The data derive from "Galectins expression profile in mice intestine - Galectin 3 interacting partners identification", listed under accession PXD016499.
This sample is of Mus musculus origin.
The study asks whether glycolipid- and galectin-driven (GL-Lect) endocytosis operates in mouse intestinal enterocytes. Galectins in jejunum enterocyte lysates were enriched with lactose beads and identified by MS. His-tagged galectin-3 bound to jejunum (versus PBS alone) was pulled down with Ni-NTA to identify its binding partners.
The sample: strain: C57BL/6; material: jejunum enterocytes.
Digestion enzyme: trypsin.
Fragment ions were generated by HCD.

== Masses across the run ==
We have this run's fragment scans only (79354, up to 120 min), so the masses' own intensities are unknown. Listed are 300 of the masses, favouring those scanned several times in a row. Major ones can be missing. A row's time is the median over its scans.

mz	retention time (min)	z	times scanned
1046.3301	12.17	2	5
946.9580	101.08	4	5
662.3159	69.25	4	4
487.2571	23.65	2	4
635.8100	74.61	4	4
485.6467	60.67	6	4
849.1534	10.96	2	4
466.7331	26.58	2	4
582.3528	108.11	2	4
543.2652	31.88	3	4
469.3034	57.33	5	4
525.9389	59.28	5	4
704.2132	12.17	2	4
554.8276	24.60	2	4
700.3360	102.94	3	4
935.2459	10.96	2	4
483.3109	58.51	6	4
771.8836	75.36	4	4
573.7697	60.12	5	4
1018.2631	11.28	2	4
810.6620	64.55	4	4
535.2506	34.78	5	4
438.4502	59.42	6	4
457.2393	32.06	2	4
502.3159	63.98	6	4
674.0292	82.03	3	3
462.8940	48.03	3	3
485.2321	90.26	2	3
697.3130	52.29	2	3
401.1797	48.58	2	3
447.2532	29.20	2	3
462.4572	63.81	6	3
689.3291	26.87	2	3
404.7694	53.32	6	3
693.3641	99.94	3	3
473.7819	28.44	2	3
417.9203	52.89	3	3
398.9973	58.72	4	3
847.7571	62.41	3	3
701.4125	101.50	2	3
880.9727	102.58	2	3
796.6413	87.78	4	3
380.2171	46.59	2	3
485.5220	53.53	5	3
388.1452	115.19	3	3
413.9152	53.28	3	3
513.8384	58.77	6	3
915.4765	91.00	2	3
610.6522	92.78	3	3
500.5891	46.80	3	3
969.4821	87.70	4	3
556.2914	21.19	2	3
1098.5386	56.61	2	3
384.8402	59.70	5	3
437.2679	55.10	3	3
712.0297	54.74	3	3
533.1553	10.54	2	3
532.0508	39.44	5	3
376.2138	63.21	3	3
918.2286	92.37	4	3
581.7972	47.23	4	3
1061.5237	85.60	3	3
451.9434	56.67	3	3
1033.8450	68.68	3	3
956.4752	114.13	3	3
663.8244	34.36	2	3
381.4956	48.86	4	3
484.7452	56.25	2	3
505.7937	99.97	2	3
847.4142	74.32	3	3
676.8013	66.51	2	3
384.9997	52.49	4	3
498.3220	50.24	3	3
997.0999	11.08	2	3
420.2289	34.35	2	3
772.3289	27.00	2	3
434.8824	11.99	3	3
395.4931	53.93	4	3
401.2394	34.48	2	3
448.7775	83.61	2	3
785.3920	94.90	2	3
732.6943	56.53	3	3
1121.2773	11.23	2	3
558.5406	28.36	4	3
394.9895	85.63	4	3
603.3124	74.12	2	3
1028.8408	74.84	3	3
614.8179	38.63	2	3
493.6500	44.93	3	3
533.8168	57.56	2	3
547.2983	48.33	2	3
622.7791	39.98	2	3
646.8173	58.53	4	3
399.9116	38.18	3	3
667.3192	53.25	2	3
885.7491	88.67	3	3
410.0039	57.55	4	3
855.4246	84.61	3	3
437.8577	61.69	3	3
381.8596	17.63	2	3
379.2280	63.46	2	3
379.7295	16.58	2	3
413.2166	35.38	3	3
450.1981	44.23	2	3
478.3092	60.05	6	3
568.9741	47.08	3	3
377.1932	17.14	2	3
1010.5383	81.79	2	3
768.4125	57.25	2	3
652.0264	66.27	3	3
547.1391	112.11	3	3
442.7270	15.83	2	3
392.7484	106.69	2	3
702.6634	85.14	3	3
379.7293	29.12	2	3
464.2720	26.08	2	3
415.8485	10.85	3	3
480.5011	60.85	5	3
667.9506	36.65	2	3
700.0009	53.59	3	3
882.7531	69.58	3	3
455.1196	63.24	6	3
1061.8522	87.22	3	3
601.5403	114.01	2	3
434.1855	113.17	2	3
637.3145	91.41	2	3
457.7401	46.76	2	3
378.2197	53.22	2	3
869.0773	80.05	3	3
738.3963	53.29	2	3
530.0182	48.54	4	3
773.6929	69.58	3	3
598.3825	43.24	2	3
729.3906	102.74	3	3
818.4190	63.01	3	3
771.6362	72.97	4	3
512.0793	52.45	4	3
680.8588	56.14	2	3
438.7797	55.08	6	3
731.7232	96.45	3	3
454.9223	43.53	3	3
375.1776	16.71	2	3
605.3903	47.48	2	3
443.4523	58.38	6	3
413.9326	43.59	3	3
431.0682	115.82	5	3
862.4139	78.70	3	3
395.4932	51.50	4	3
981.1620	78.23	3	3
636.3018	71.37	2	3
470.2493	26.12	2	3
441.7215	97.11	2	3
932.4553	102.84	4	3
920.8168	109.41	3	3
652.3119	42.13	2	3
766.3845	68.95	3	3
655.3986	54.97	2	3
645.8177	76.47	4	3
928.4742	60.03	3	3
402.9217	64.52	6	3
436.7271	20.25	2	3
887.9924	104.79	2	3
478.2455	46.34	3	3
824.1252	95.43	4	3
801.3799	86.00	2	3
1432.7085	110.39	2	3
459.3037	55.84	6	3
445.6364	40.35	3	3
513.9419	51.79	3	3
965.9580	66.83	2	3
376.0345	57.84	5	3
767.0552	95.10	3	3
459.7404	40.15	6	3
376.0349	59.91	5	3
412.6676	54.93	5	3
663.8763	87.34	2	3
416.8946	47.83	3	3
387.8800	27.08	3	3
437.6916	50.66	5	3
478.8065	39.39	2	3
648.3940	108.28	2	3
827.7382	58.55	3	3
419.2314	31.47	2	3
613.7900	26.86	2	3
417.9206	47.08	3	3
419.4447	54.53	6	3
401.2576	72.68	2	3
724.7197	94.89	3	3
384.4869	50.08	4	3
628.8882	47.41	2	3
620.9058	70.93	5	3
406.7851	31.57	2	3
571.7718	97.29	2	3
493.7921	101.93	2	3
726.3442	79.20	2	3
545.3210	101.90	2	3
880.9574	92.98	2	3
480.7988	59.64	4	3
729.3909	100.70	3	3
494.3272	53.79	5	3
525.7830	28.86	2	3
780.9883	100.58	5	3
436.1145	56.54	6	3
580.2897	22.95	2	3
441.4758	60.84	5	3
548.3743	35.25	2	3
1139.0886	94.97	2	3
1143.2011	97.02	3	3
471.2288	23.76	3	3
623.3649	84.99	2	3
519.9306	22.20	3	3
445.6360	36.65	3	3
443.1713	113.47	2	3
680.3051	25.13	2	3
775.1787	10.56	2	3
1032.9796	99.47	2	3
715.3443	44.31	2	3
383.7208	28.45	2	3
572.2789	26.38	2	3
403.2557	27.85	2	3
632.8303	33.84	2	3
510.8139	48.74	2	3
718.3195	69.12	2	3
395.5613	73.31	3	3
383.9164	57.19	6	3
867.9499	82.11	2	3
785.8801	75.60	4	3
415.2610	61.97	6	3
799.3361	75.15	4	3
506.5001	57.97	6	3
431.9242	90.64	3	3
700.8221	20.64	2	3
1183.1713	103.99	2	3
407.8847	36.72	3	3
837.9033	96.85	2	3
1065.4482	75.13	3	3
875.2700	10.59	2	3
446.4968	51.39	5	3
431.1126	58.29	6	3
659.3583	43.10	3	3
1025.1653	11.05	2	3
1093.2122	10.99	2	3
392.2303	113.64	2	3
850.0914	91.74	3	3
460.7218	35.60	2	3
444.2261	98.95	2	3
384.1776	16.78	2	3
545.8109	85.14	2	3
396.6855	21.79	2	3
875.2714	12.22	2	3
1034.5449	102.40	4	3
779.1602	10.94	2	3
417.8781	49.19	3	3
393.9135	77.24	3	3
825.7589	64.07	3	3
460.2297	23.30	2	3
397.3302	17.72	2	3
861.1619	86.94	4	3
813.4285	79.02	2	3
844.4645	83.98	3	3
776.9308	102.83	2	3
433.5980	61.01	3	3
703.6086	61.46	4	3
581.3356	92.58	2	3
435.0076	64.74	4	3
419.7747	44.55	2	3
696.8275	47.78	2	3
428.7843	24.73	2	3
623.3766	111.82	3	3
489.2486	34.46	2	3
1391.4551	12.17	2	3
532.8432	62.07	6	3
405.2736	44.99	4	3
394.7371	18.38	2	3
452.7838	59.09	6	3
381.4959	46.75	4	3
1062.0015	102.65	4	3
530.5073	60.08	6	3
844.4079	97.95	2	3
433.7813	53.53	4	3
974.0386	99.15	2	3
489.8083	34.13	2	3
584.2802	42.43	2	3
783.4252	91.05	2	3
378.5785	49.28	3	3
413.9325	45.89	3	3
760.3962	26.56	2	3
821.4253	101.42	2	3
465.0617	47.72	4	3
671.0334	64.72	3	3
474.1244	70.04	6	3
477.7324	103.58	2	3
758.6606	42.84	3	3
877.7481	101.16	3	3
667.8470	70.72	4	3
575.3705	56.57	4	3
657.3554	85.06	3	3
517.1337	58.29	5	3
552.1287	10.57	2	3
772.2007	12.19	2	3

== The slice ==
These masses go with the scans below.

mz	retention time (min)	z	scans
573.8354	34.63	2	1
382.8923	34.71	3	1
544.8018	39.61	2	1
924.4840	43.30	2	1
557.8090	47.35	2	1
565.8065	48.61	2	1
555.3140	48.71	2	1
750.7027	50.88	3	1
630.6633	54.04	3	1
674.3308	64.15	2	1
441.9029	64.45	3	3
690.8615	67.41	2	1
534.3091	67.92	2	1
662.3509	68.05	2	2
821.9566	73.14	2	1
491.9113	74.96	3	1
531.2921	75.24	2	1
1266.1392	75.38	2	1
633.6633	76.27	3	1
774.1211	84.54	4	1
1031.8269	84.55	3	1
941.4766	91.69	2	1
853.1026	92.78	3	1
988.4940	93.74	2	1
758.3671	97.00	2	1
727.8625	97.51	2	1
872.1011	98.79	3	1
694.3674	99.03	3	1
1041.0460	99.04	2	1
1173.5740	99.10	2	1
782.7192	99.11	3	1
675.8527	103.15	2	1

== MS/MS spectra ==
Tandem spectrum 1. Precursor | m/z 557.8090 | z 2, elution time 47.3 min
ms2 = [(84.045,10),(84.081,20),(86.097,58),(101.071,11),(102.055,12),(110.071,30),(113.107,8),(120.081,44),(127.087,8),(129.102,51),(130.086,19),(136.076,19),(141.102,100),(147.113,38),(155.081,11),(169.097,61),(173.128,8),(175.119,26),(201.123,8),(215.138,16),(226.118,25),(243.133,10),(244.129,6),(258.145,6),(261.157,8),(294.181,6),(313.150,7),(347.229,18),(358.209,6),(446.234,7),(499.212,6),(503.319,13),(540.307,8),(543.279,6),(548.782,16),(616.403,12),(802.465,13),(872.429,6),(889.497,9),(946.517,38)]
Putative peptide: [Delta:H(2)C(2)]-AAGSGELGVTVK
Posterior probability: 85%
Matched peaks: {"84.05": "E-H2O immonium", "84.08": "K-NH3 immonium", "86.10": "L/I immonium", "102.06": "E immonium", "129.10": "y1-H2O", "130.09": "y1-NH3", "141.10": "a2", "147.11": "y1", "169.10": "b2", "173.13": "internal VT-CO", "201.12": "internal VT", "215.14": "internal EL-CO", "226.12": "b3", "243.13": "internal EL", "258.15": "internal GVT", "313.15": "b4", "347.23": "y3", "499.21": "b6", "503.32": "y5", "616.40": "y6", "802.47": "y8", "889.50": "y9", "946.52": "y10"}

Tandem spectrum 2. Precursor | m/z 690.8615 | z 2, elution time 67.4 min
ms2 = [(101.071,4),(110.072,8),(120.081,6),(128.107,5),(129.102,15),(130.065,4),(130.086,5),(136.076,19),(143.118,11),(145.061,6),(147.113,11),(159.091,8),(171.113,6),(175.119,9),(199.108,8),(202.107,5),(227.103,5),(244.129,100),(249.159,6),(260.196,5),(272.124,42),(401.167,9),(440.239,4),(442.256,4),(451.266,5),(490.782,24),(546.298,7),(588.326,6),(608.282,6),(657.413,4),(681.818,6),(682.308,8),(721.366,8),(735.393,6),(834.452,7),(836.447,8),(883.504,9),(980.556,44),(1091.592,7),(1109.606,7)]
Putative peptide: D[Carbamidomethyl]VEPPEHFILK
Posterior probability: 45%
Close rivals: [Carbamidomethyl]-DVEPPEHFILK (prob. 25%)
The site of the modification is ambiguous.
Matched peaks (first sequence): {"110.07": "H immonium", "120.08": "F immonium", "129.10": "y1-H2O", "130.09": "y1-NH3", "145.06": "a1", "147.11": "y1", "199.11": "internal EP-CO", "227.10": "internal EP", "244.13": "a2", "260.20": "y2", "272.12": "b2", "401.17": "b3", "442.26": "y7 2+", "490.78": "y8 2+", "546.30": "y9-H2O 2+", "608.28": "internal PPEHF", "657.41": "y5", "721.37": "internal PPEHFI", "883.50": "y7", "980.56": "y8", "1091.59": "y9-H2O", "1109.61": "y9"}

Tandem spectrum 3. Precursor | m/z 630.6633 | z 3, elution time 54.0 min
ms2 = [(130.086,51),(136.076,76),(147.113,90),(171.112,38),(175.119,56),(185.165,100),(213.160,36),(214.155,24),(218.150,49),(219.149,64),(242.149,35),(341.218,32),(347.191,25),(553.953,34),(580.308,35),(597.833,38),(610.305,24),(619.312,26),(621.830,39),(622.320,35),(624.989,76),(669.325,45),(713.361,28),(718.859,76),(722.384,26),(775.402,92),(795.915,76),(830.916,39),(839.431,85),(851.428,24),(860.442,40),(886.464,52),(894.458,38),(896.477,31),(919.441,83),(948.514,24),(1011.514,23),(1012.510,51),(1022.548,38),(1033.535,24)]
Putative peptide: [Acetyl]-KEFGGGHIKDEVFGTVK
Posterior probability: 40%
Matched peaks: {"130.09": "y1-NH3", "147.11": "y1", "171.11": "b1", "624.99": "prec-NH3 3+", "722.38": "y14 2+", "795.92": "y15 2+", "851.43": "y16-H2O 2+", "860.44": "y16 2+", "894.46": "y8", "1022.55": "y9"}

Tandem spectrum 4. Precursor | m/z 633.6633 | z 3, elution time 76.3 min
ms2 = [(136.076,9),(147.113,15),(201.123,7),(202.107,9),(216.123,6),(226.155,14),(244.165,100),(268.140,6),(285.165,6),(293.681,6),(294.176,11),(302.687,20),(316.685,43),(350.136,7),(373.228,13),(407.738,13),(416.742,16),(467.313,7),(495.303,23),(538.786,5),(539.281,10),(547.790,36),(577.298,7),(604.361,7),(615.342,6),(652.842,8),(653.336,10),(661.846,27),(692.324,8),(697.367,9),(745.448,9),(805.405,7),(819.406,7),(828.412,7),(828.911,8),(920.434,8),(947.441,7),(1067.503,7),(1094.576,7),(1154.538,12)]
Putative peptide: QRPIHLSFDIDAFDPK
Posterior probability: 99%
Matched peaks: {"147.11": "y1", "201.12": "internal LS", "226.16": "y2-H2O", "244.17": "y2", "268.14": "b2-NH3", "285.17": "b2", "316.69": "b5 2+", "350.14": "internal SFD", "373.23": "b6 2+", "407.74": "b7-H2O 2+", "416.74": "b7 2+", "495.30": "b4", "538.79": "b9-H2O 2+", "539.28": "b9-NH3 2+", "547.79": "b9 2+", "577.30": "y5", "615.34": "b5-NH3", "652.84": "b11-H2O 2+", "653.34": "b11-NH3 2+", "661.85": "b11 2+", "692.32": "y6", "697.37": "b12 2+", "745.45": "b6", "805.41": "y7", "819.41": "b14-H2O 2+", "828.41": "b14 2+", "828.91": "b14 2+ isotope", "920.43": "y8", "1067.50": "y9", "1094.58": "b9", "1154.54": "y10"}

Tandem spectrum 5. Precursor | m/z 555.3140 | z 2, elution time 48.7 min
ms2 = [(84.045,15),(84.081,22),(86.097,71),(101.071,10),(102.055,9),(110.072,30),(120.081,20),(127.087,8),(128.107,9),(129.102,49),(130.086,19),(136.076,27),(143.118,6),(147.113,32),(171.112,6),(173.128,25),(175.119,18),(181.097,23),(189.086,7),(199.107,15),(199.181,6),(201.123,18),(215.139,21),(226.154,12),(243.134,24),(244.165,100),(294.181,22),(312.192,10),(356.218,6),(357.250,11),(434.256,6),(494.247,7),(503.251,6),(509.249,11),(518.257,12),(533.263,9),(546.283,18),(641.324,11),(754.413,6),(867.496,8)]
Putative peptide: LELLHEVEK
Posterior probability: 99%
Matched peaks: {"84.05": "E-H2O immonium", "84.08": "K-NH3 immonium", "86.10": "L/I immonium", "102.06": "E immonium", "110.07": "H immonium", "129.10": "y1-H2O", "130.09": "y1-NH3", "147.11": "y1", "215.14": "a2", "243.13": "b2", "356.22": "b3", "434.26": "y7 2+", "641.32": "y5", "754.41": "y6", "867.50": "y7"}

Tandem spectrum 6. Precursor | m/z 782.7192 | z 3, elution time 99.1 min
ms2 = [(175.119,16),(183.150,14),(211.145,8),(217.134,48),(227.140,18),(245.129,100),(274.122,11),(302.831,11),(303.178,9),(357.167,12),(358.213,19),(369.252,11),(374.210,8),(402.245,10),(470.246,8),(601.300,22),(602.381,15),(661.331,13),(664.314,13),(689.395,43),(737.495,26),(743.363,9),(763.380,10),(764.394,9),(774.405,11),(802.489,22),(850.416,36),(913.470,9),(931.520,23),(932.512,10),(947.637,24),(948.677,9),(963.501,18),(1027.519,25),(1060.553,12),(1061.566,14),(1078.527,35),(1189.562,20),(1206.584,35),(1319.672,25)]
Putative peptide: LC[Carbamidomethyl]PC[Carbamidomethyl]VLGLGDNSEELSSLVQR
Posterior probability: 99%
Matched peaks: {"175.12": "y1", "274.12": "b2", "303.18": "y2", "402.25": "y3", "470.25": "internal PC[Carbamidomethyl]VL", "689.40": "y6", "743.36": "b6", "913.47": "b8", "931.52": "y8", "1060.55": "y9"}

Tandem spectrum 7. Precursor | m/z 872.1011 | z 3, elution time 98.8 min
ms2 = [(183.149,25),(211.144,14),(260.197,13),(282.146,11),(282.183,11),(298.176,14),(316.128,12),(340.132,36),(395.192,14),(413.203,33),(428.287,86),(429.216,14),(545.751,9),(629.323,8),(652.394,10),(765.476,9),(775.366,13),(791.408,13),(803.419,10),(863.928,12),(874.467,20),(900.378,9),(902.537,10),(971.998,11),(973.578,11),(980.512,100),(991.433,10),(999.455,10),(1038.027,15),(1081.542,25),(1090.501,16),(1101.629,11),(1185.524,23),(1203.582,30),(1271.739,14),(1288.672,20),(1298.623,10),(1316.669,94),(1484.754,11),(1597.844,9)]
Putative peptide: unassigned

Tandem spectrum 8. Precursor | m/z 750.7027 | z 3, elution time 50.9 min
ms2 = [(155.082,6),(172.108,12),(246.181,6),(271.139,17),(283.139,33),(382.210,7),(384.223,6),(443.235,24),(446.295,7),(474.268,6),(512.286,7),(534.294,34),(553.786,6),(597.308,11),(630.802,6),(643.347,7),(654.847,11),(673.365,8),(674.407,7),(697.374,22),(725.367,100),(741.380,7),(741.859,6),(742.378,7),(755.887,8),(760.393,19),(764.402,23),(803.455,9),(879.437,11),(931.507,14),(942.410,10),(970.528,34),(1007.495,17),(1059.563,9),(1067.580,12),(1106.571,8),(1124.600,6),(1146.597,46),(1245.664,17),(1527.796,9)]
Putative peptide: AAQLQGDEEPSGPPLSAQAQQK
Posterior probability: 90%
Matched peaks: {"271.14": "b3", "384.22": "b4", "474.27": "y4", "512.29": "b5", "534.29": "y10 2+", "654.85": "y13 2+", "673.37": "y6", "742.38": "y7-H2O", "760.39": "y7", "942.41": "b9", "970.53": "y9", "1067.58": "y10", "1124.60": "y11"}
Likely also present: RGAGTPGQPGQVSQQELDTVVK (3+), giving y2 246.18, b5 443.24, y4 446.30, b7 597.31, y6 674.41, b8 725.37, b10 879.44, y8 931.51, b11 1007.50, y9 1059.56, b12 1106.57, y10 1146.60, y11 1245.66, y14 1527.80

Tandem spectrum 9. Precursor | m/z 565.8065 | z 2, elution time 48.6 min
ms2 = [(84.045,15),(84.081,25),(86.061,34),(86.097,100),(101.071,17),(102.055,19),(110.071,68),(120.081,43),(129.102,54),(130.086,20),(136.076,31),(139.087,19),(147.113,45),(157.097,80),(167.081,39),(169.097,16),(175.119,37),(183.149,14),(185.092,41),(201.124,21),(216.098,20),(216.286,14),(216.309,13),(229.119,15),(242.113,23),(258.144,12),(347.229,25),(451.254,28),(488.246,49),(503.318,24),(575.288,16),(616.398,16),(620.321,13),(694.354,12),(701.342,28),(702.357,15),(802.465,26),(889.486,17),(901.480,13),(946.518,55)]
Compared with scan 1, the neutral mass is about 16.00 Da heavier. Shared peaks include scan 1's y1, y3, y5, y6, y8 and y10. Shifted by that mass: scan 1's b2 to 185.09, b3 to 242.11.
Putative peptide: [Acetyl]-AAGSGELGVTVK
Posterior probability: 85%
Matched peaks: {"84.05": "E-H2O immonium", "84.08": "K-NH3 immonium", "86.06": "a1", "86.10": "L/I immonium", "102.06": "E immonium", "129.10": "y1-H2O", "130.09": "y1-NH3", "147.11": "y1", "157.10": "a2", "167.08": "b2-H2O", "185.09": "b2", "201.12": "internal VT", "216.10": "internal AGS", "242.11": "b3", "258.14": "internal GVT", "347.23": "y3", "503.32": "y5", "616.40": "y6", "802.47": "y8", "946.52": "y10"}

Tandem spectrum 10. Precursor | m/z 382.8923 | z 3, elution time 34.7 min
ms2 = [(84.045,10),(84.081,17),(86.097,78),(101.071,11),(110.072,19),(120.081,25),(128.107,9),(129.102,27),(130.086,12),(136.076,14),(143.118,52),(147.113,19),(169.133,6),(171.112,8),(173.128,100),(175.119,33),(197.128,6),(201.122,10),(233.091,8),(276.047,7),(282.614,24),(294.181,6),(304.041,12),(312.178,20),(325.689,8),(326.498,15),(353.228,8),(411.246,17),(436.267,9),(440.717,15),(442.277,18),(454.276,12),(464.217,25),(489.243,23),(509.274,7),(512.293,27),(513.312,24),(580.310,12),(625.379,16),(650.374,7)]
Putative peptide: RPVTLASQFK
Posterior probability: 99%
Matched peaks: {"84.05": "Q-NH3 immonium", "84.08": "K-NH3 immonium", "86.10": "L/I immonium", "101.07": "Q immonium", "120.08": "F immonium", "129.10": "y1-H2O", "130.09": "y1-NH3", "147.11": "y1", "294.18": "y2", "353.23": "b3", "436.27": "b4-H2O", "454.28": "b4", "509.27": "y4", "580.31": "y5"}

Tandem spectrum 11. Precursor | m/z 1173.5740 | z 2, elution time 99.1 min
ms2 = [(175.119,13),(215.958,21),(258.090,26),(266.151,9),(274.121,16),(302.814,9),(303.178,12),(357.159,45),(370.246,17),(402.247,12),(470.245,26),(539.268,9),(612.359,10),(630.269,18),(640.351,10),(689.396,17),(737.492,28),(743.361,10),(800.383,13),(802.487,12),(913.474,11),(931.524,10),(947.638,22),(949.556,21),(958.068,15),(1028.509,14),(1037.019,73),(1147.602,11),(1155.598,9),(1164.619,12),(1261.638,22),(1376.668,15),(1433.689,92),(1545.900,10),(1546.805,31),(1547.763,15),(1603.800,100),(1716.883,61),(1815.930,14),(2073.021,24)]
Same neutral mass as scan 6, at another charge and at about the same time. The peaks in common include that scan's b2, b6, b8, y1, y2, y3, y6 and y8.
Putative peptide: LC[Carbamidomethyl]PC[Carbamidomethyl]VLGLGDNSEELSSLVQR
Posterior probability: 99%
Matched peaks: {"175.12": "y1", "258.09": "internal C[Carbamidomethyl]P", "274.12": "b2", "303.18": "y2", "357.16": "internal PC[Carbamidomethyl]V", "402.25": "y3", "470.25": "internal PC[Carbamidomethyl]VL", "630.27": "b5", "640.35": "internal PC[Carbamidomethyl]VLGL", "689.40": "y6", "743.36": "b6", "800.38": "b7", "802.49": "y7", "913.47": "b8", "931.52": "y8", "1028.51": "y19-NH3 2+", "1037.02": "y19 2+", "1147.60": "y10", "1261.64": "y11", "1376.67": "y12", "1433.69": "y13", "1603.80": "y15", "1716.88": "y16", "1815.93": "y17", "2073.02": "y19"}

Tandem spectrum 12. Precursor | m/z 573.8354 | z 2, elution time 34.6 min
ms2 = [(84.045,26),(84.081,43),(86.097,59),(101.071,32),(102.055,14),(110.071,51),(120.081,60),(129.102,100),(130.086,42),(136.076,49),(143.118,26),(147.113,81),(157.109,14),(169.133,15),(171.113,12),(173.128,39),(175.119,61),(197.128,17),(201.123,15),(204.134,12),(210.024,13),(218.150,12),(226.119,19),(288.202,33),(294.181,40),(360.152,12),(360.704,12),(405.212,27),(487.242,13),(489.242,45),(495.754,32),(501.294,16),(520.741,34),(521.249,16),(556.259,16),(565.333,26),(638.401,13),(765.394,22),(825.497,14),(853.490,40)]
Putative peptide: RPVTLASQFK
Posterior probability: 90%
Matched peaks: {"84.05": "Q-NH3 immonium", "84.08": "K-NH3 immonium", "86.10": "L/I immonium", "101.07": "Q immonium", "120.08": "F immonium", "129.10": "y1-H2O", "130.09": "y1-NH3", "147.11": "y1", "294.18": "y2", "405.21": "y3-NH3", "638.40": "b6", "825.50": "a8", "853.49": "b8"}

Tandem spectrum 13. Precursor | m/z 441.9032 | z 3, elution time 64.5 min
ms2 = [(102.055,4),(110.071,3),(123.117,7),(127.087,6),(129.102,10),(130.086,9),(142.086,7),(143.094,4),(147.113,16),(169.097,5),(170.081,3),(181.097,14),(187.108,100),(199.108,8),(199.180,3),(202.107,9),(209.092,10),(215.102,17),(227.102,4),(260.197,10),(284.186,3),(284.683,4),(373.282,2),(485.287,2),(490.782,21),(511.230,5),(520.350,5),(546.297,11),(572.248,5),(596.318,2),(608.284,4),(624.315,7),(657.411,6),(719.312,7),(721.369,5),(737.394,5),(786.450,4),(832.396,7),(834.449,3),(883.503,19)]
Putative peptide: DVEPPEHFILK
Posterior probability: 99%
Matched peaks: {"102.06": "E immonium", "110.07": "H immonium", "129.10": "y1-H2O", "130.09": "y1-NH3", "147.11": "y1", "187.11": "a2", "199.11": "internal EP-CO", "209.09": "internal EP-H2O", "215.10": "b2", "227.10": "internal EP", "260.20": "y2", "373.28": "y3", "490.78": "y8 2+", "511.23": "internal PEHF", "520.35": "y4", "546.30": "y9-H2O 2+", "596.32": "y10-NH3 2+", "608.28": "internal PPEHF", "624.32": "internal PEHFI", "657.41": "y5", "721.37": "internal PPEHFI", "737.39": "internal PEHFIL", "786.45": "y6", "883.50": "y7"}

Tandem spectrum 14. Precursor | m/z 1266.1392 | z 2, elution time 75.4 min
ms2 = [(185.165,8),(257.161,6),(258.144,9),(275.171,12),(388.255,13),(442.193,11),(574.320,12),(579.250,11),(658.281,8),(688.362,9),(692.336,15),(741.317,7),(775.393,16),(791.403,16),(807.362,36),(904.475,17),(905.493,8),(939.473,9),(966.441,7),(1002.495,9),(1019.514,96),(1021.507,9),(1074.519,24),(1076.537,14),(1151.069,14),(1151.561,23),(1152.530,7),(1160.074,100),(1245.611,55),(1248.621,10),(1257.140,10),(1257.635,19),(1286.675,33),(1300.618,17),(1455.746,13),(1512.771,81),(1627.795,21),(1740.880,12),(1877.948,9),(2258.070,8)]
Putative peptide: VIPSQEHLDGPLPEPFSNGEIQK
Posterior probability: 99%
Matched peaks: {"185.17": "a2", "257.16": "y2-H2O", "258.14": "y2-NH3", "275.17": "y2", "388.26": "y3", "442.19": "internal PSQE", "574.32": "y5", "579.25": "internal PSQEH", "688.36": "y6", "692.34": "internal PSQEHL", "775.39": "y7", "791.40": "b7", "939.47": "y17 2+", "1002.50": "b9-NH3", "1019.51": "b9", "1076.54": "b10", "1151.07": "y21-H2O 2+", "1151.56": "y21-NH3 2+", "1160.07": "y21 2+", "1245.61": "y11", "1257.14": "prec-H2O 2+", "1257.64": "prec-NH3 2+", "1286.68": "b12", "1455.75": "y13", "1512.77": "b14", "1627.80": "y15", "1740.88": "y16", "1877.95": "y17"}

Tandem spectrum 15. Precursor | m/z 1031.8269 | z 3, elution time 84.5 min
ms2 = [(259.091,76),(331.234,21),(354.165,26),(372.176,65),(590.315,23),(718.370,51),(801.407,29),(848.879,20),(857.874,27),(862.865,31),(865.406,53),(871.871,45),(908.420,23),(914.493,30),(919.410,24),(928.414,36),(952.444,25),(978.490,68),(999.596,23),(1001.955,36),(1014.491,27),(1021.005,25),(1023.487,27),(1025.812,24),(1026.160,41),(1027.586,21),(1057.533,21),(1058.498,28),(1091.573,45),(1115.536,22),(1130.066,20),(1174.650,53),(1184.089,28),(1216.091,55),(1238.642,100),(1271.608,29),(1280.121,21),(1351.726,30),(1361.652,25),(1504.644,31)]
Putative peptide: EELYQGDAFHQADTHIFIIM[Oxidation]GASGDLAK
Posterior probability: 99%
Matched peaks: {"259.09": "b2", "331.23": "y3", "354.17": "b3-H2O", "372.18": "b3", "590.32": "y6", "718.37": "y8", "801.41": "y9-CH4SO", "862.87": "b15-H2O 2+", "865.41": "y9", "871.87": "b15 2+", "914.49": "y10-CH4SO", "919.41": "b16-H2O 2+", "928.41": "b16 2+", "978.49": "y10", "1001.96": "b17 2+", "1021.01": "y19 2+", "1025.81": "prec-H2O 3+", "1026.16": "prec-NH3 3+", "1058.50": "b18 2+", "1091.57": "y11", "1130.07": "y21 2+", "1174.65": "y12-CH4SO", "1184.09": "y23-CH4SO 2+", "1216.09": "y23 2+", "1238.64": "y12", "1271.61": "y24-NH3 2+", "1280.12": "y24 2+", "1351.73": "y13", "1361.65": "y25 2+", "1504.64": "b13"}

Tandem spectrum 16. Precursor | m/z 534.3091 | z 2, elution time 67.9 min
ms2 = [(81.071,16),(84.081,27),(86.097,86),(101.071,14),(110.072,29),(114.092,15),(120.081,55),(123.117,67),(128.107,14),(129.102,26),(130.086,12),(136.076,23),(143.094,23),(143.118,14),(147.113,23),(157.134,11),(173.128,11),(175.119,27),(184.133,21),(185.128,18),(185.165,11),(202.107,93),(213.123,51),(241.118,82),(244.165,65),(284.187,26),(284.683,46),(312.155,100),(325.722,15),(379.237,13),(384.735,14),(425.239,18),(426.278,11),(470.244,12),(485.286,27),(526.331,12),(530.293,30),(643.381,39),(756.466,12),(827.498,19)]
Putative peptide: [Delta:H(2)C(2)]-VDALLSAQPK
Posterior probability: 85%
Matched peaks: {"84.08": "K-NH3 immonium", "86.10": "L/I immonium", "101.07": "Q immonium", "129.10": "y1-H2O", "130.09": "y1-NH3", "147.11": "y1", "157.13": "internal AL-CO", "185.13": "internal AL", "213.12": "a2", "241.12": "b2", "244.17": "y2", "312.16": "b3", "425.24": "b4", "530.29": "y5", "643.38": "y6", "756.47": "y7", "827.50": "y8"}

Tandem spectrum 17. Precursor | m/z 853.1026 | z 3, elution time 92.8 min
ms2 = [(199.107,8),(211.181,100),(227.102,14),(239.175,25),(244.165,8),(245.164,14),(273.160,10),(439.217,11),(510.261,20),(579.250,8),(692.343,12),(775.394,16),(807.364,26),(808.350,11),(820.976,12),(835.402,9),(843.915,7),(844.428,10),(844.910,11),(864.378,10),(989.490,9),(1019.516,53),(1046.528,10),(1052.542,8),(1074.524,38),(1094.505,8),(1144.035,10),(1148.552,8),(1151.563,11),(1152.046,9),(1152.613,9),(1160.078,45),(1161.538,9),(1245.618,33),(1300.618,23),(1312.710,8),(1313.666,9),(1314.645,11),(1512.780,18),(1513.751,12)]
Putative peptide: [Delta:H(2)C(2)]-VIPSQEHLDGPLPEPFSNGEIQK
Posterior probability: 35%
Matched peaks: {"199.11": "internal PE-CO", "211.18": "a2", "227.10": "internal PE", "239.18": "b2", "510.26": "y9 2+", "579.25": "internal PSQEH", "775.39": "y7", "1019.52": "y9", "1148.55": "y10", "1151.56": "y21-NH3 2+", "1160.08": "y21 2+", "1245.62": "y11", "1312.71": "b12", "1512.78": "y14"}

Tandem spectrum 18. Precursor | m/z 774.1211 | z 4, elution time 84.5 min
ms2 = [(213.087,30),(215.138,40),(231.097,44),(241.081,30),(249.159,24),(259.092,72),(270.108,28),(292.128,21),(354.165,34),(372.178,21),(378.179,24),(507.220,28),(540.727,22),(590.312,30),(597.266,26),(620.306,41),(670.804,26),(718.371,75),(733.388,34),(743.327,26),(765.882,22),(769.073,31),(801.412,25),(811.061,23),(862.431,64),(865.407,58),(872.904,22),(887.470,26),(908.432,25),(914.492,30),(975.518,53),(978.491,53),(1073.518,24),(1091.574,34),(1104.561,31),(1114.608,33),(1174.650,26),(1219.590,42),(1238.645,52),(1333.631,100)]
Same neutral mass as scan 15, in a different charge state and at about the same time. The peaks in common include scan 15's b2, b3, y6, y8, y9, y10, y11 and y12.
Putative peptide: EELYQGDAFHQADTHIFIIM[Oxidation]GASGDLAK
Posterior probability: 90%
Matched peaks: {"231.10": "a2", "241.08": "b2-H2O", "259.09": "b2", "354.17": "b3-H2O", "372.18": "b3", "590.31": "y6", "718.37": "y8", "801.41": "y9-CH4SO", "811.06": "y23 3+", "865.41": "y9", "914.49": "y10-CH4SO", "978.49": "y10", "1091.57": "y11", "1174.65": "y12-CH4SO", "1238.65": "y12"}

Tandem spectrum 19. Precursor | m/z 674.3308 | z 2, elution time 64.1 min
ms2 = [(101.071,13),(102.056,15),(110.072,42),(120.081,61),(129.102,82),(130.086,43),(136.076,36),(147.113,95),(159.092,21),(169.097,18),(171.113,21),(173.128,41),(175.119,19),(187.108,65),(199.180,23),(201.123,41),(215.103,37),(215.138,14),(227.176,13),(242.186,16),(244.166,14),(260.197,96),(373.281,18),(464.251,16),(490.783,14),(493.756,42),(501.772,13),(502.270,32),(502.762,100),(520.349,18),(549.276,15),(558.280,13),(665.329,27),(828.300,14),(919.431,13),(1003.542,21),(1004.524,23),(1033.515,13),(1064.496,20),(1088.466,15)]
Against scan 13, this peptide measures about 23.96 Da heavier. Shared peaks include scan 13's b2, y1, y2, y3 and y4. Moved by the same mass, divided by the ion's charge: scan 13's y8 2+ to 502.76.
Putative peptide: DVEPPEHFILK, carrying an aluminium ion in place of three protons (+23.958 Da) at an undetermined site
Posterior probability: 90%
Matched peaks: {"102.06": "E immonium", "110.07": "H immonium", "120.08": "F immonium", "129.10": "y1-H2O", "130.09": "y1-NH3", "147.11": "y1", "187.11": "a2", "199.18": "internal IL-CO", "215.10": "b2", "227.18": "internal IL", "242.19": "y2-H2O", "260.20": "y2", "373.28": "y3", "493.76": "y8-H2O 2+", "502.76": "y8 2+", "520.35": "y4", "558.28": "y9-H2O 2+", "665.33": "prec-H2O 2+", "1004.52": "y8", "1088.47": "b9"}

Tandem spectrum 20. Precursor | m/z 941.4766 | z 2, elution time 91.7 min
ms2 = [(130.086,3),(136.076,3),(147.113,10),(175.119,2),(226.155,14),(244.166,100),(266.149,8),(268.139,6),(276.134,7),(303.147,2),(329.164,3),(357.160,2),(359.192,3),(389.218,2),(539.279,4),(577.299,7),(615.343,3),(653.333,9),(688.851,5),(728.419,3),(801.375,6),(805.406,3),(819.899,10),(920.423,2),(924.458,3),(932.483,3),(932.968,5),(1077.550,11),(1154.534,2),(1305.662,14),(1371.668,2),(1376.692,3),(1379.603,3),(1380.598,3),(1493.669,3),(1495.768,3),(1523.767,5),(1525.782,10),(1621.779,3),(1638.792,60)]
Relative to scan 4, this peptide measures about 17.03 Da lighter. Shared peaks include that scan's y1, y2, y5, y7 and y10. Moved by the same mass, divided by the ion's charge: scan 4's b2 to 268.14, b6 to 728.42, b9 to 1077.55, b9 2+ to 539.28, b11 2+ to 653.33.
Putative peptide: [Gln->pyro-Glu]-QRPIHLSFDIDAFDPK
Posterior probability: 99%
Matched peaks: {"130.09": "y1-NH3", "147.11": "y1", "226.16": "y2-H2O", "244.17": "y2", "268.14": "b2", "359.19": "y3", "539.28": "b9 2+", "577.30": "y5", "615.34": "b5", "653.33": "b11 2+", "688.85": "b12 2+", "728.42": "b6", "805.41": "y7", "819.90": "b14 2+", "932.48": "prec-H2O 2+", "932.97": "prec-NH3 2+", "1077.55": "b9", "1154.53": "y10", "1305.66": "b11", "1376.69": "b12", "1495.77": "a13", "1523.77": "b13", "1621.78": "b14-NH3", "1638.79": "b14"}

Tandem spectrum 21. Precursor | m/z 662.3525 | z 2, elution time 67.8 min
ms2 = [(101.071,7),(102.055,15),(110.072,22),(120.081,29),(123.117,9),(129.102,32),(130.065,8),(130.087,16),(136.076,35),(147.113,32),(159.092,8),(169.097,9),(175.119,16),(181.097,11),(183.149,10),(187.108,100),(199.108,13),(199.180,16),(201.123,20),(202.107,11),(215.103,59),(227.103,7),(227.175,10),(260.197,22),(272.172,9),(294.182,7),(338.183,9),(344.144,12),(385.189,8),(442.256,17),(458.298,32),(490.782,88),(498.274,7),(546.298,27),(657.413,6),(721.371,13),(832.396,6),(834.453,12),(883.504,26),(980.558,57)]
Same neutral mass as scan 13, in a different charge state, but 3 min later. Recurring here: scan 13's b2, y1, y2, y5, y7 and y8 2+.
Putative peptide: DVEPPEHFILK
Posterior probability: 99%
Matched peaks: {"102.06": "E immonium", "110.07": "H immonium", "120.08": "F immonium", "129.10": "y1-H2O", "130.09": "y1-NH3", "147.11": "y1", "187.11": "a2", "199.11": "internal EP-CO", "199.18": "internal IL-CO", "215.10": "b2", "227.10": "internal EP", "227.18": "internal IL", "260.20": "y2", "344.14": "b3", "442.26": "y7 2+", "490.78": "y8 2+", "546.30": "y9-H2O 2+", "657.41": "y5", "721.37": "internal PPEHFI", "883.50": "y7", "980.56": "y8"}

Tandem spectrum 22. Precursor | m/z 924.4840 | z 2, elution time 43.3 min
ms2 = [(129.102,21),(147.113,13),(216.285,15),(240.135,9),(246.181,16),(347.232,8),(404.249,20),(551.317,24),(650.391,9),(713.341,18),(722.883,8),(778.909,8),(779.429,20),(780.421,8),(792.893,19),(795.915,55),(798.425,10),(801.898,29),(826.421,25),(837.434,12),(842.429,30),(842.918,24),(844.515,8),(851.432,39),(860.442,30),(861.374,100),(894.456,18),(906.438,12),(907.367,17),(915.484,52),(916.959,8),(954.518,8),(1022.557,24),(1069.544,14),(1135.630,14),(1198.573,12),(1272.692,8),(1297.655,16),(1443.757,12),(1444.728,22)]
Putative peptide: KEFGGGHIKDEVFGTVK
Posterior probability: 99%
Matched peaks: {"129.10": "y1-H2O", "147.11": "y1", "240.14": "b2-H2O", "246.18": "y2", "347.23": "y3", "404.25": "y4", "551.32": "y5", "650.39": "y6", "713.34": "b7", "779.43": "y7", "792.89": "b15-H2O 2+", "795.92": "y15 2+", "798.43": "a8", "801.90": "b15 2+", "826.42": "b8", "842.43": "b16-H2O 2+", "842.92": "b16-NH3 2+", "851.43": "b16 2+", "860.44": "y16 2+", "894.46": "y8", "915.48": "prec-H2O 2+", "954.52": "b9", "1022.56": "y9", "1069.54": "b10", "1135.63": "y10", "1198.57": "b11", "1272.69": "y11", "1297.66": "b12", "1443.76": "y14", "1444.73": "b13"}

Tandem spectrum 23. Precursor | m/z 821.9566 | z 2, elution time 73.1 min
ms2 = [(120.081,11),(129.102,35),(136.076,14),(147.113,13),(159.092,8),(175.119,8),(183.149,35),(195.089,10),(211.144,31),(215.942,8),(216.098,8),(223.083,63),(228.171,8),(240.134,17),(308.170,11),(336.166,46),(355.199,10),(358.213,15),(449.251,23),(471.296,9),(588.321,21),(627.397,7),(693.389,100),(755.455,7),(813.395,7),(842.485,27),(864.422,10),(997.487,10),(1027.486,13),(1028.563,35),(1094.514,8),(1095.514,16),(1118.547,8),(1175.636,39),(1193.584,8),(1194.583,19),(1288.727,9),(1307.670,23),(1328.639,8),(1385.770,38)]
Putative peptide: GSIPIFWSQRPNLK
Posterior probability: 99%
Matched peaks: {"120.08": "F immonium", "129.10": "y1-H2O", "147.11": "y1", "159.09": "W immonium", "183.15": "internal IP-CO", "211.14": "internal IP", "216.10": "internal SQ", "240.13": "b3-H2O", "355.20": "b4", "358.21": "internal PIF", "471.30": "y4", "588.32": "y9 2+", "627.40": "y5", "693.39": "y11 2+", "755.46": "y6", "842.49": "y7", "1028.56": "y8", "1175.64": "y9", "1288.73": "y10", "1385.77": "y11"}

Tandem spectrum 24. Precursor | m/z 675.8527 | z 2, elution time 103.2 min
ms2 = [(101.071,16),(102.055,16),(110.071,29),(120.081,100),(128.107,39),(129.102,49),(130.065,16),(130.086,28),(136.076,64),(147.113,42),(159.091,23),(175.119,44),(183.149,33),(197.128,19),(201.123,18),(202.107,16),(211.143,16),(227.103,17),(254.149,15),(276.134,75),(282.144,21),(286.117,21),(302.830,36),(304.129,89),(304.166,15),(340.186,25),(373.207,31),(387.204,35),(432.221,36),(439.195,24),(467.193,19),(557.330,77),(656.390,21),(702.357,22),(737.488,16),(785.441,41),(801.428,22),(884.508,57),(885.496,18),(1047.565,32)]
Putative peptide: [Acetyl]-NFYVEVPELAK
Posterior probability: 75%
Matched peaks: {"102.06": "E immonium", "120.08": "F immonium", "129.10": "y1-H2O", "130.09": "y1-NH3", "136.08": "Y immonium", "147.11": "y1", "197.13": "internal VP", "201.12": "y2-NH3", "227.10": "internal PE", "276.13": "a2", "286.12": "b2-H2O", "304.13": "b2", "340.19": "internal PEL", "439.20": "a3", "467.19": "b3", "557.33": "y5", "785.44": "y7", "884.51": "y8", "1047.57": "y9"}

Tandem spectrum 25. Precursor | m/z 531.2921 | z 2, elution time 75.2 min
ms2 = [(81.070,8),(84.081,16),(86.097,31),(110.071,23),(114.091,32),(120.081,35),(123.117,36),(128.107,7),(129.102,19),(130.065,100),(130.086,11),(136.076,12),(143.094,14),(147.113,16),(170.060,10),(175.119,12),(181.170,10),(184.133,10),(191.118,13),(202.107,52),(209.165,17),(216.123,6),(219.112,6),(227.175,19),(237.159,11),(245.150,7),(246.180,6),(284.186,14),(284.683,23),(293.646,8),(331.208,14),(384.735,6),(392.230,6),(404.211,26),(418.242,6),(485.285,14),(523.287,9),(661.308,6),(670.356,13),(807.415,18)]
Putative peptide: [Acetyl]-VLHFYNVK
Posterior probability: 85%
Matched peaks: {"84.08": "K-NH3 immonium", "86.10": "L/I immonium", "110.07": "H immonium", "114.09": "a1", "120.08": "F immonium", "129.10": "y1-H2O", "130.09": "y1-NH3", "136.08": "Y immonium", "147.11": "y1", "227.18": "a2", "237.16": "b2-H2O", "246.18": "y2", "392.23": "b3", "404.21": "y6 2+", "523.29": "y4", "670.36": "y5", "807.42": "y6"}

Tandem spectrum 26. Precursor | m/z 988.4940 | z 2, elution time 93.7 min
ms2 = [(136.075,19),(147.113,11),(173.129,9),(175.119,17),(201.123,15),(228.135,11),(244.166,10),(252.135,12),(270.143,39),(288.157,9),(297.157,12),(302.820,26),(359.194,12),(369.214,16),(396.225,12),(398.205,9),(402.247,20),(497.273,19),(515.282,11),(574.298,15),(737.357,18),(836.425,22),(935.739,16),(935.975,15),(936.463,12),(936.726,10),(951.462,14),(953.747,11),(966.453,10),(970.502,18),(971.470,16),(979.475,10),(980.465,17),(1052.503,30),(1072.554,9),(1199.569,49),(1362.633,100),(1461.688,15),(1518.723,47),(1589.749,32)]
Putative peptide: VTSVAGVYFTDVYGDINR
Posterior probability: 99%
Matched peaks: {"136.08": "Y immonium", "173.13": "a2", "175.12": "y1", "201.12": "b2", "228.14": "internal IN", "270.14": "b3-H2O", "288.16": "b3", "359.19": "internal TSVA", "369.21": "b4-H2O", "402.25": "y3", "497.27": "b6-H2O", "515.28": "b6", "574.30": "y5", "737.36": "y6", "836.43": "y7", "1052.50": "y9", "1199.57": "y10", "1362.63": "y11", "1461.69": "y12", "1518.72": "y13", "1589.75": "y14"}

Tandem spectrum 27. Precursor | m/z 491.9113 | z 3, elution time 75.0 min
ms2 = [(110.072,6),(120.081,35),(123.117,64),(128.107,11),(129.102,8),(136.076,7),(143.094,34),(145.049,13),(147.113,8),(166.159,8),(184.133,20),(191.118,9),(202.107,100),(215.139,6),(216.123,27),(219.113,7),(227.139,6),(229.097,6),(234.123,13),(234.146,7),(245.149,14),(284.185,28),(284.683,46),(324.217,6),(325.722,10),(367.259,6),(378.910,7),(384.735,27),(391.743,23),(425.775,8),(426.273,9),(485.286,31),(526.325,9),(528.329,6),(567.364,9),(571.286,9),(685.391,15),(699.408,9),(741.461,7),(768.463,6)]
Putative peptide: NFAFAEHYFLSK
Posterior probability: 90%
Matched peaks: {"110.07": "H immonium", "120.08": "F immonium", "129.10": "y1-H2O", "136.08": "Y immonium", "147.11": "y1", "234.12": "a2", "234.15": "y2", "571.29": "y9 2+"}

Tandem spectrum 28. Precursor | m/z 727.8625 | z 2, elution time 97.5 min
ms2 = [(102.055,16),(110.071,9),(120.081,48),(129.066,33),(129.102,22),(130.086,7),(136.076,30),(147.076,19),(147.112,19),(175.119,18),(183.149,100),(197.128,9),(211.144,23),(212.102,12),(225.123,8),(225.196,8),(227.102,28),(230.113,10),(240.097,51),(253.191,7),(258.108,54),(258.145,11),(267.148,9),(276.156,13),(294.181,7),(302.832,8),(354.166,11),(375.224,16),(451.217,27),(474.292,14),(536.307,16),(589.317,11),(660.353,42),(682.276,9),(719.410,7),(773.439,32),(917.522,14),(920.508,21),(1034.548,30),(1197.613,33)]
Putative peptide: [Acetyl]-SQYNFIADVVEK
Posterior probability: 90%
Matched peaks: {"102.06": "a1", "120.08": "F immonium", "129.10": "y1-H2O", "130.09": "y1-NH3", "136.08": "Y immonium", "147.11": "y1", "230.11": "a2", "240.10": "b2-H2O", "258.11": "b2", "258.15": "y2-H2O", "276.16": "y2", "375.22": "y3", "474.29": "y4", "589.32": "y5", "660.35": "y6", "682.28": "b5", "773.44": "y7", "920.51": "y8", "1034.55": "y9", "1197.61": "y10"}

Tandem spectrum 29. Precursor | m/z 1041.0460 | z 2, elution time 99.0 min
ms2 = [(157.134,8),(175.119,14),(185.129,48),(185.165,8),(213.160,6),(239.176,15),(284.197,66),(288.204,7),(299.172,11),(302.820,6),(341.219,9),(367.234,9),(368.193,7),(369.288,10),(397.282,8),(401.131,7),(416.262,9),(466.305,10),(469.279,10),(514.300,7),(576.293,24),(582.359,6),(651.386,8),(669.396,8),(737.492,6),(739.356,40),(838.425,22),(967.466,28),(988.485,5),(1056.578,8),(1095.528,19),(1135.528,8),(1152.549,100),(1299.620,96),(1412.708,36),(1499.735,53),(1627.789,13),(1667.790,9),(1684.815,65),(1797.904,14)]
Putative peptide: IAVIGQSLFGQEVYC[Carbamidomethyl]QLR
Posterior probability: 99%
Matched peaks: {"157.13": "a2", "175.12": "y1", "185.13": "b2", "185.17": "internal VI-CO", "213.16": "internal VI", "284.20": "b3", "288.20": "y2", "299.17": "internal IGQ", "341.22": "internal AVIG", "369.29": "a4", "397.28": "b4", "416.26": "y3", "576.29": "y4", "582.36": "b6", "651.39": "b7-H2O", "669.40": "b7", "739.36": "y5", "838.43": "y6", "967.47": "y7", "1095.53": "y8", "1135.53": "y9-NH3", "1152.55": "y9", "1299.62": "y10", "1412.71": "y11", "1499.74": "y12", "1627.79": "y13", "1667.79": "y14-NH3", "1684.82": "y14", "1797.90": "y15"}

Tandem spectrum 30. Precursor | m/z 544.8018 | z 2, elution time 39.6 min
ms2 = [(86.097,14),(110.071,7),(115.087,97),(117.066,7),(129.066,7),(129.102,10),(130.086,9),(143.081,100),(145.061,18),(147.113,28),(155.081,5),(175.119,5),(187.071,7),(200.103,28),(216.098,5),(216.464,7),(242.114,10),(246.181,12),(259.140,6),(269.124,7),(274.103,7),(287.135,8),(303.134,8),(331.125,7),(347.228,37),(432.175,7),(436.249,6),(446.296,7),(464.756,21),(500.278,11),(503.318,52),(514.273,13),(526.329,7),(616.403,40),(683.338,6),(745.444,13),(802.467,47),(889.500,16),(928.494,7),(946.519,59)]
Against scan 1, this peptide measures about 26.01 Da lighter. The peaks in common include that scan's y1, y3, y5, y6, y8, y9 and y10. Shifted by that mass: scan 1's b2 to 143.08, b3 to 200.10, b4 to 287.14.
Putative peptide: AAGSGELGVTVK
Posterior probability: 99%
Matched peaks: {"86.10": "L/I immonium", "115.09": "a2", "117.07": "internal GS-CO", "129.07": "internal AG", "129.10": "y1-H2O", "130.09": "y1-NH3", "143.08": "b2", "145.06": "internal GS", "147.11": "y1", "187.07": "internal GE", "200.10": "b3", "216.10": "internal AGS", "246.18": "y2", "259.14": "a4", "269.12": "b4-H2O", "274.10": "internal SGE", "287.14": "b4", "331.13": "internal GSGE", "347.23": "y3", "436.25": "y9-H2O 2+", "446.30": "y4", "464.76": "y10-H2O 2+", "500.28": "y11-H2O 2+", "503.32": "y5", "616.40": "y6", "745.44": "y7", "802.47": "y8", "889.50": "y9", "946.52": "y10"}

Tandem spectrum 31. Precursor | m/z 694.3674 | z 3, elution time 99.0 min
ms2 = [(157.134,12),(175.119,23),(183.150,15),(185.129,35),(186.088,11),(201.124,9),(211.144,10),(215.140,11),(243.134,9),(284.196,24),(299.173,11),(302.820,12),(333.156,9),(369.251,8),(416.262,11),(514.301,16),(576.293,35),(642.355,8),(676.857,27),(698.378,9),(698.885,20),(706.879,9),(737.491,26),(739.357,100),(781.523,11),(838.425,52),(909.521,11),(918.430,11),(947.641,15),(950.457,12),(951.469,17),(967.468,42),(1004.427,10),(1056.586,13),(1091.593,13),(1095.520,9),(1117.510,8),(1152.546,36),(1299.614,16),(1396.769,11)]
Same neutral mass as scan 29, at another charge and at about the same time. Recurring here: scan 29's y3, y4, y5, y6, y7, y8, y9 and y10.
Putative peptide: IAVIGQSLFGQEVYC[Carbamidomethyl]QLR
Posterior probability: 99%
Matched peaks: {"157.13": "a2", "175.12": "y1", "185.13": "b2", "186.09": "internal GQ", "201.12": "internal SL", "284.20": "b3", "299.17": "internal IGQ", "333.16": "internal FGQ", "416.26": "y3", "576.29": "y4", "739.36": "y5", "838.43": "y6", "967.47": "y7", "1095.52": "y8", "1152.55": "y9", "1299.61": "y10"}

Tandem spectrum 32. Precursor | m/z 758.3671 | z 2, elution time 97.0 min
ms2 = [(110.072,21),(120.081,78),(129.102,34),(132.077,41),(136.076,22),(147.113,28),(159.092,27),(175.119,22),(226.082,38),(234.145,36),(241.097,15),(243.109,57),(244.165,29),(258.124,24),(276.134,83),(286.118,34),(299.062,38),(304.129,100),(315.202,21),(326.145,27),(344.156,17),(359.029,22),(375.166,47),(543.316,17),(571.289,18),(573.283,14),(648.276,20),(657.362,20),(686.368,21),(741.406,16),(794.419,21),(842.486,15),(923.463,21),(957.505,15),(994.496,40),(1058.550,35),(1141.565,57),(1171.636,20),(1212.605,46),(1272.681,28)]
Relative to scan 27, this peptide measures about 42.01 Da heavier. The peaks in common include scan 27's y1, y2 and y9 2+.
Putative peptide: [Acetyl]-NFAFAEHYFLSK
Posterior probability: 75%
Matched peaks: {"110.07": "H immonium", "120.08": "F immonium", "129.10": "y1-H2O", "136.08": "Y immonium", "147.11": "y1", "234.15": "y2", "276.13": "a2", "286.12": "b2-H2O", "304.13": "b2", "375.17": "b3", "571.29": "y9 2+", "657.36": "y5", "794.42": "y6", "923.46": "y7", "994.50": "y8", "1141.57": "y9", "1212.61": "y10"}

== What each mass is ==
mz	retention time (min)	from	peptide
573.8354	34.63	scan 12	RPVTLASQFK
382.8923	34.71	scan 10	RPVTLASQFK
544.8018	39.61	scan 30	AAGSGELGVTVK
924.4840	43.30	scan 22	KEFGGGHIKDEVFGTVK
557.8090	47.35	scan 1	[Delta:H(2)C(2)]-AAGSGELGVTVK
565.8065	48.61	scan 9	[Acetyl]-AAGSGELGVTVK
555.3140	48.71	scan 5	LELLHEVEK
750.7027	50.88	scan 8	AAQLQGDEEPSGPPLSAQAQQK
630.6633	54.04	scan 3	[Acetyl]-KEFGGGHIKDEVFGTVK (only a guess)
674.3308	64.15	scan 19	DVEPPEHFILK plus an aluminium ion in place of three protons (+23.958 Da), site not determined
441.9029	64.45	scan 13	DVEPPEHFILK
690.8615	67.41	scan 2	D[Carbamidomethyl]VEPPEHFILK (only a guess)
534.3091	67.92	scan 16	[Delta:H(2)C(2)]-VDALLSAQPK
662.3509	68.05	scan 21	DVEPPEHFILK
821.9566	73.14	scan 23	GSIPIFWSQRPNLK
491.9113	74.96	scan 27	NFAFAEHYFLSK
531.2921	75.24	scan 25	[Acetyl]-VLHFYNVK
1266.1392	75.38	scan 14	VIPSQEHLDGPLPEPFSNGEIQK
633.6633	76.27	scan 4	QRPIHLSFDIDAFDPK
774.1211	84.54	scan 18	EELYQGDAFHQADTHIFIIM[Oxidation]GASGDLAK
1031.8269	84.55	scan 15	EELYQGDAFHQADTHIFIIM[Oxidation]GASGDLAK
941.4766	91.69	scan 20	[Gln->pyro-Glu]-QRPIHLSFDIDAFDPK
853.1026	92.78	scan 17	[Delta:H(2)C(2)]-VIPSQEHLDGPLPEPFSNGEIQK (only a guess)
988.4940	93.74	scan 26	VTSVAGVYFTDVYGDINR
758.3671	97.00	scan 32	[Acetyl]-NFAFAEHYFLSK (uncertain)
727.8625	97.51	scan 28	[Acetyl]-SQYNFIADVVEK
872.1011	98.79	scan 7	unassigned
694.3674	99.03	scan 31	IAVIGQSLFGQEVYC[Carbamidomethyl]QLR
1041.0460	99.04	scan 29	IAVIGQSLFGQEVYC[Carbamidomethyl]QLR
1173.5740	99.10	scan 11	LC[Carbamidomethyl]PC[Carbamidomethyl]VLGLGDNSEELSSLVQR
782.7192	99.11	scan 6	LC[Carbamidomethyl]PC[Carbamidomethyl]VLGLGDNSEELSSLVQR
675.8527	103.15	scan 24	[Acetyl]-NFYVEVPELAK (uncertain)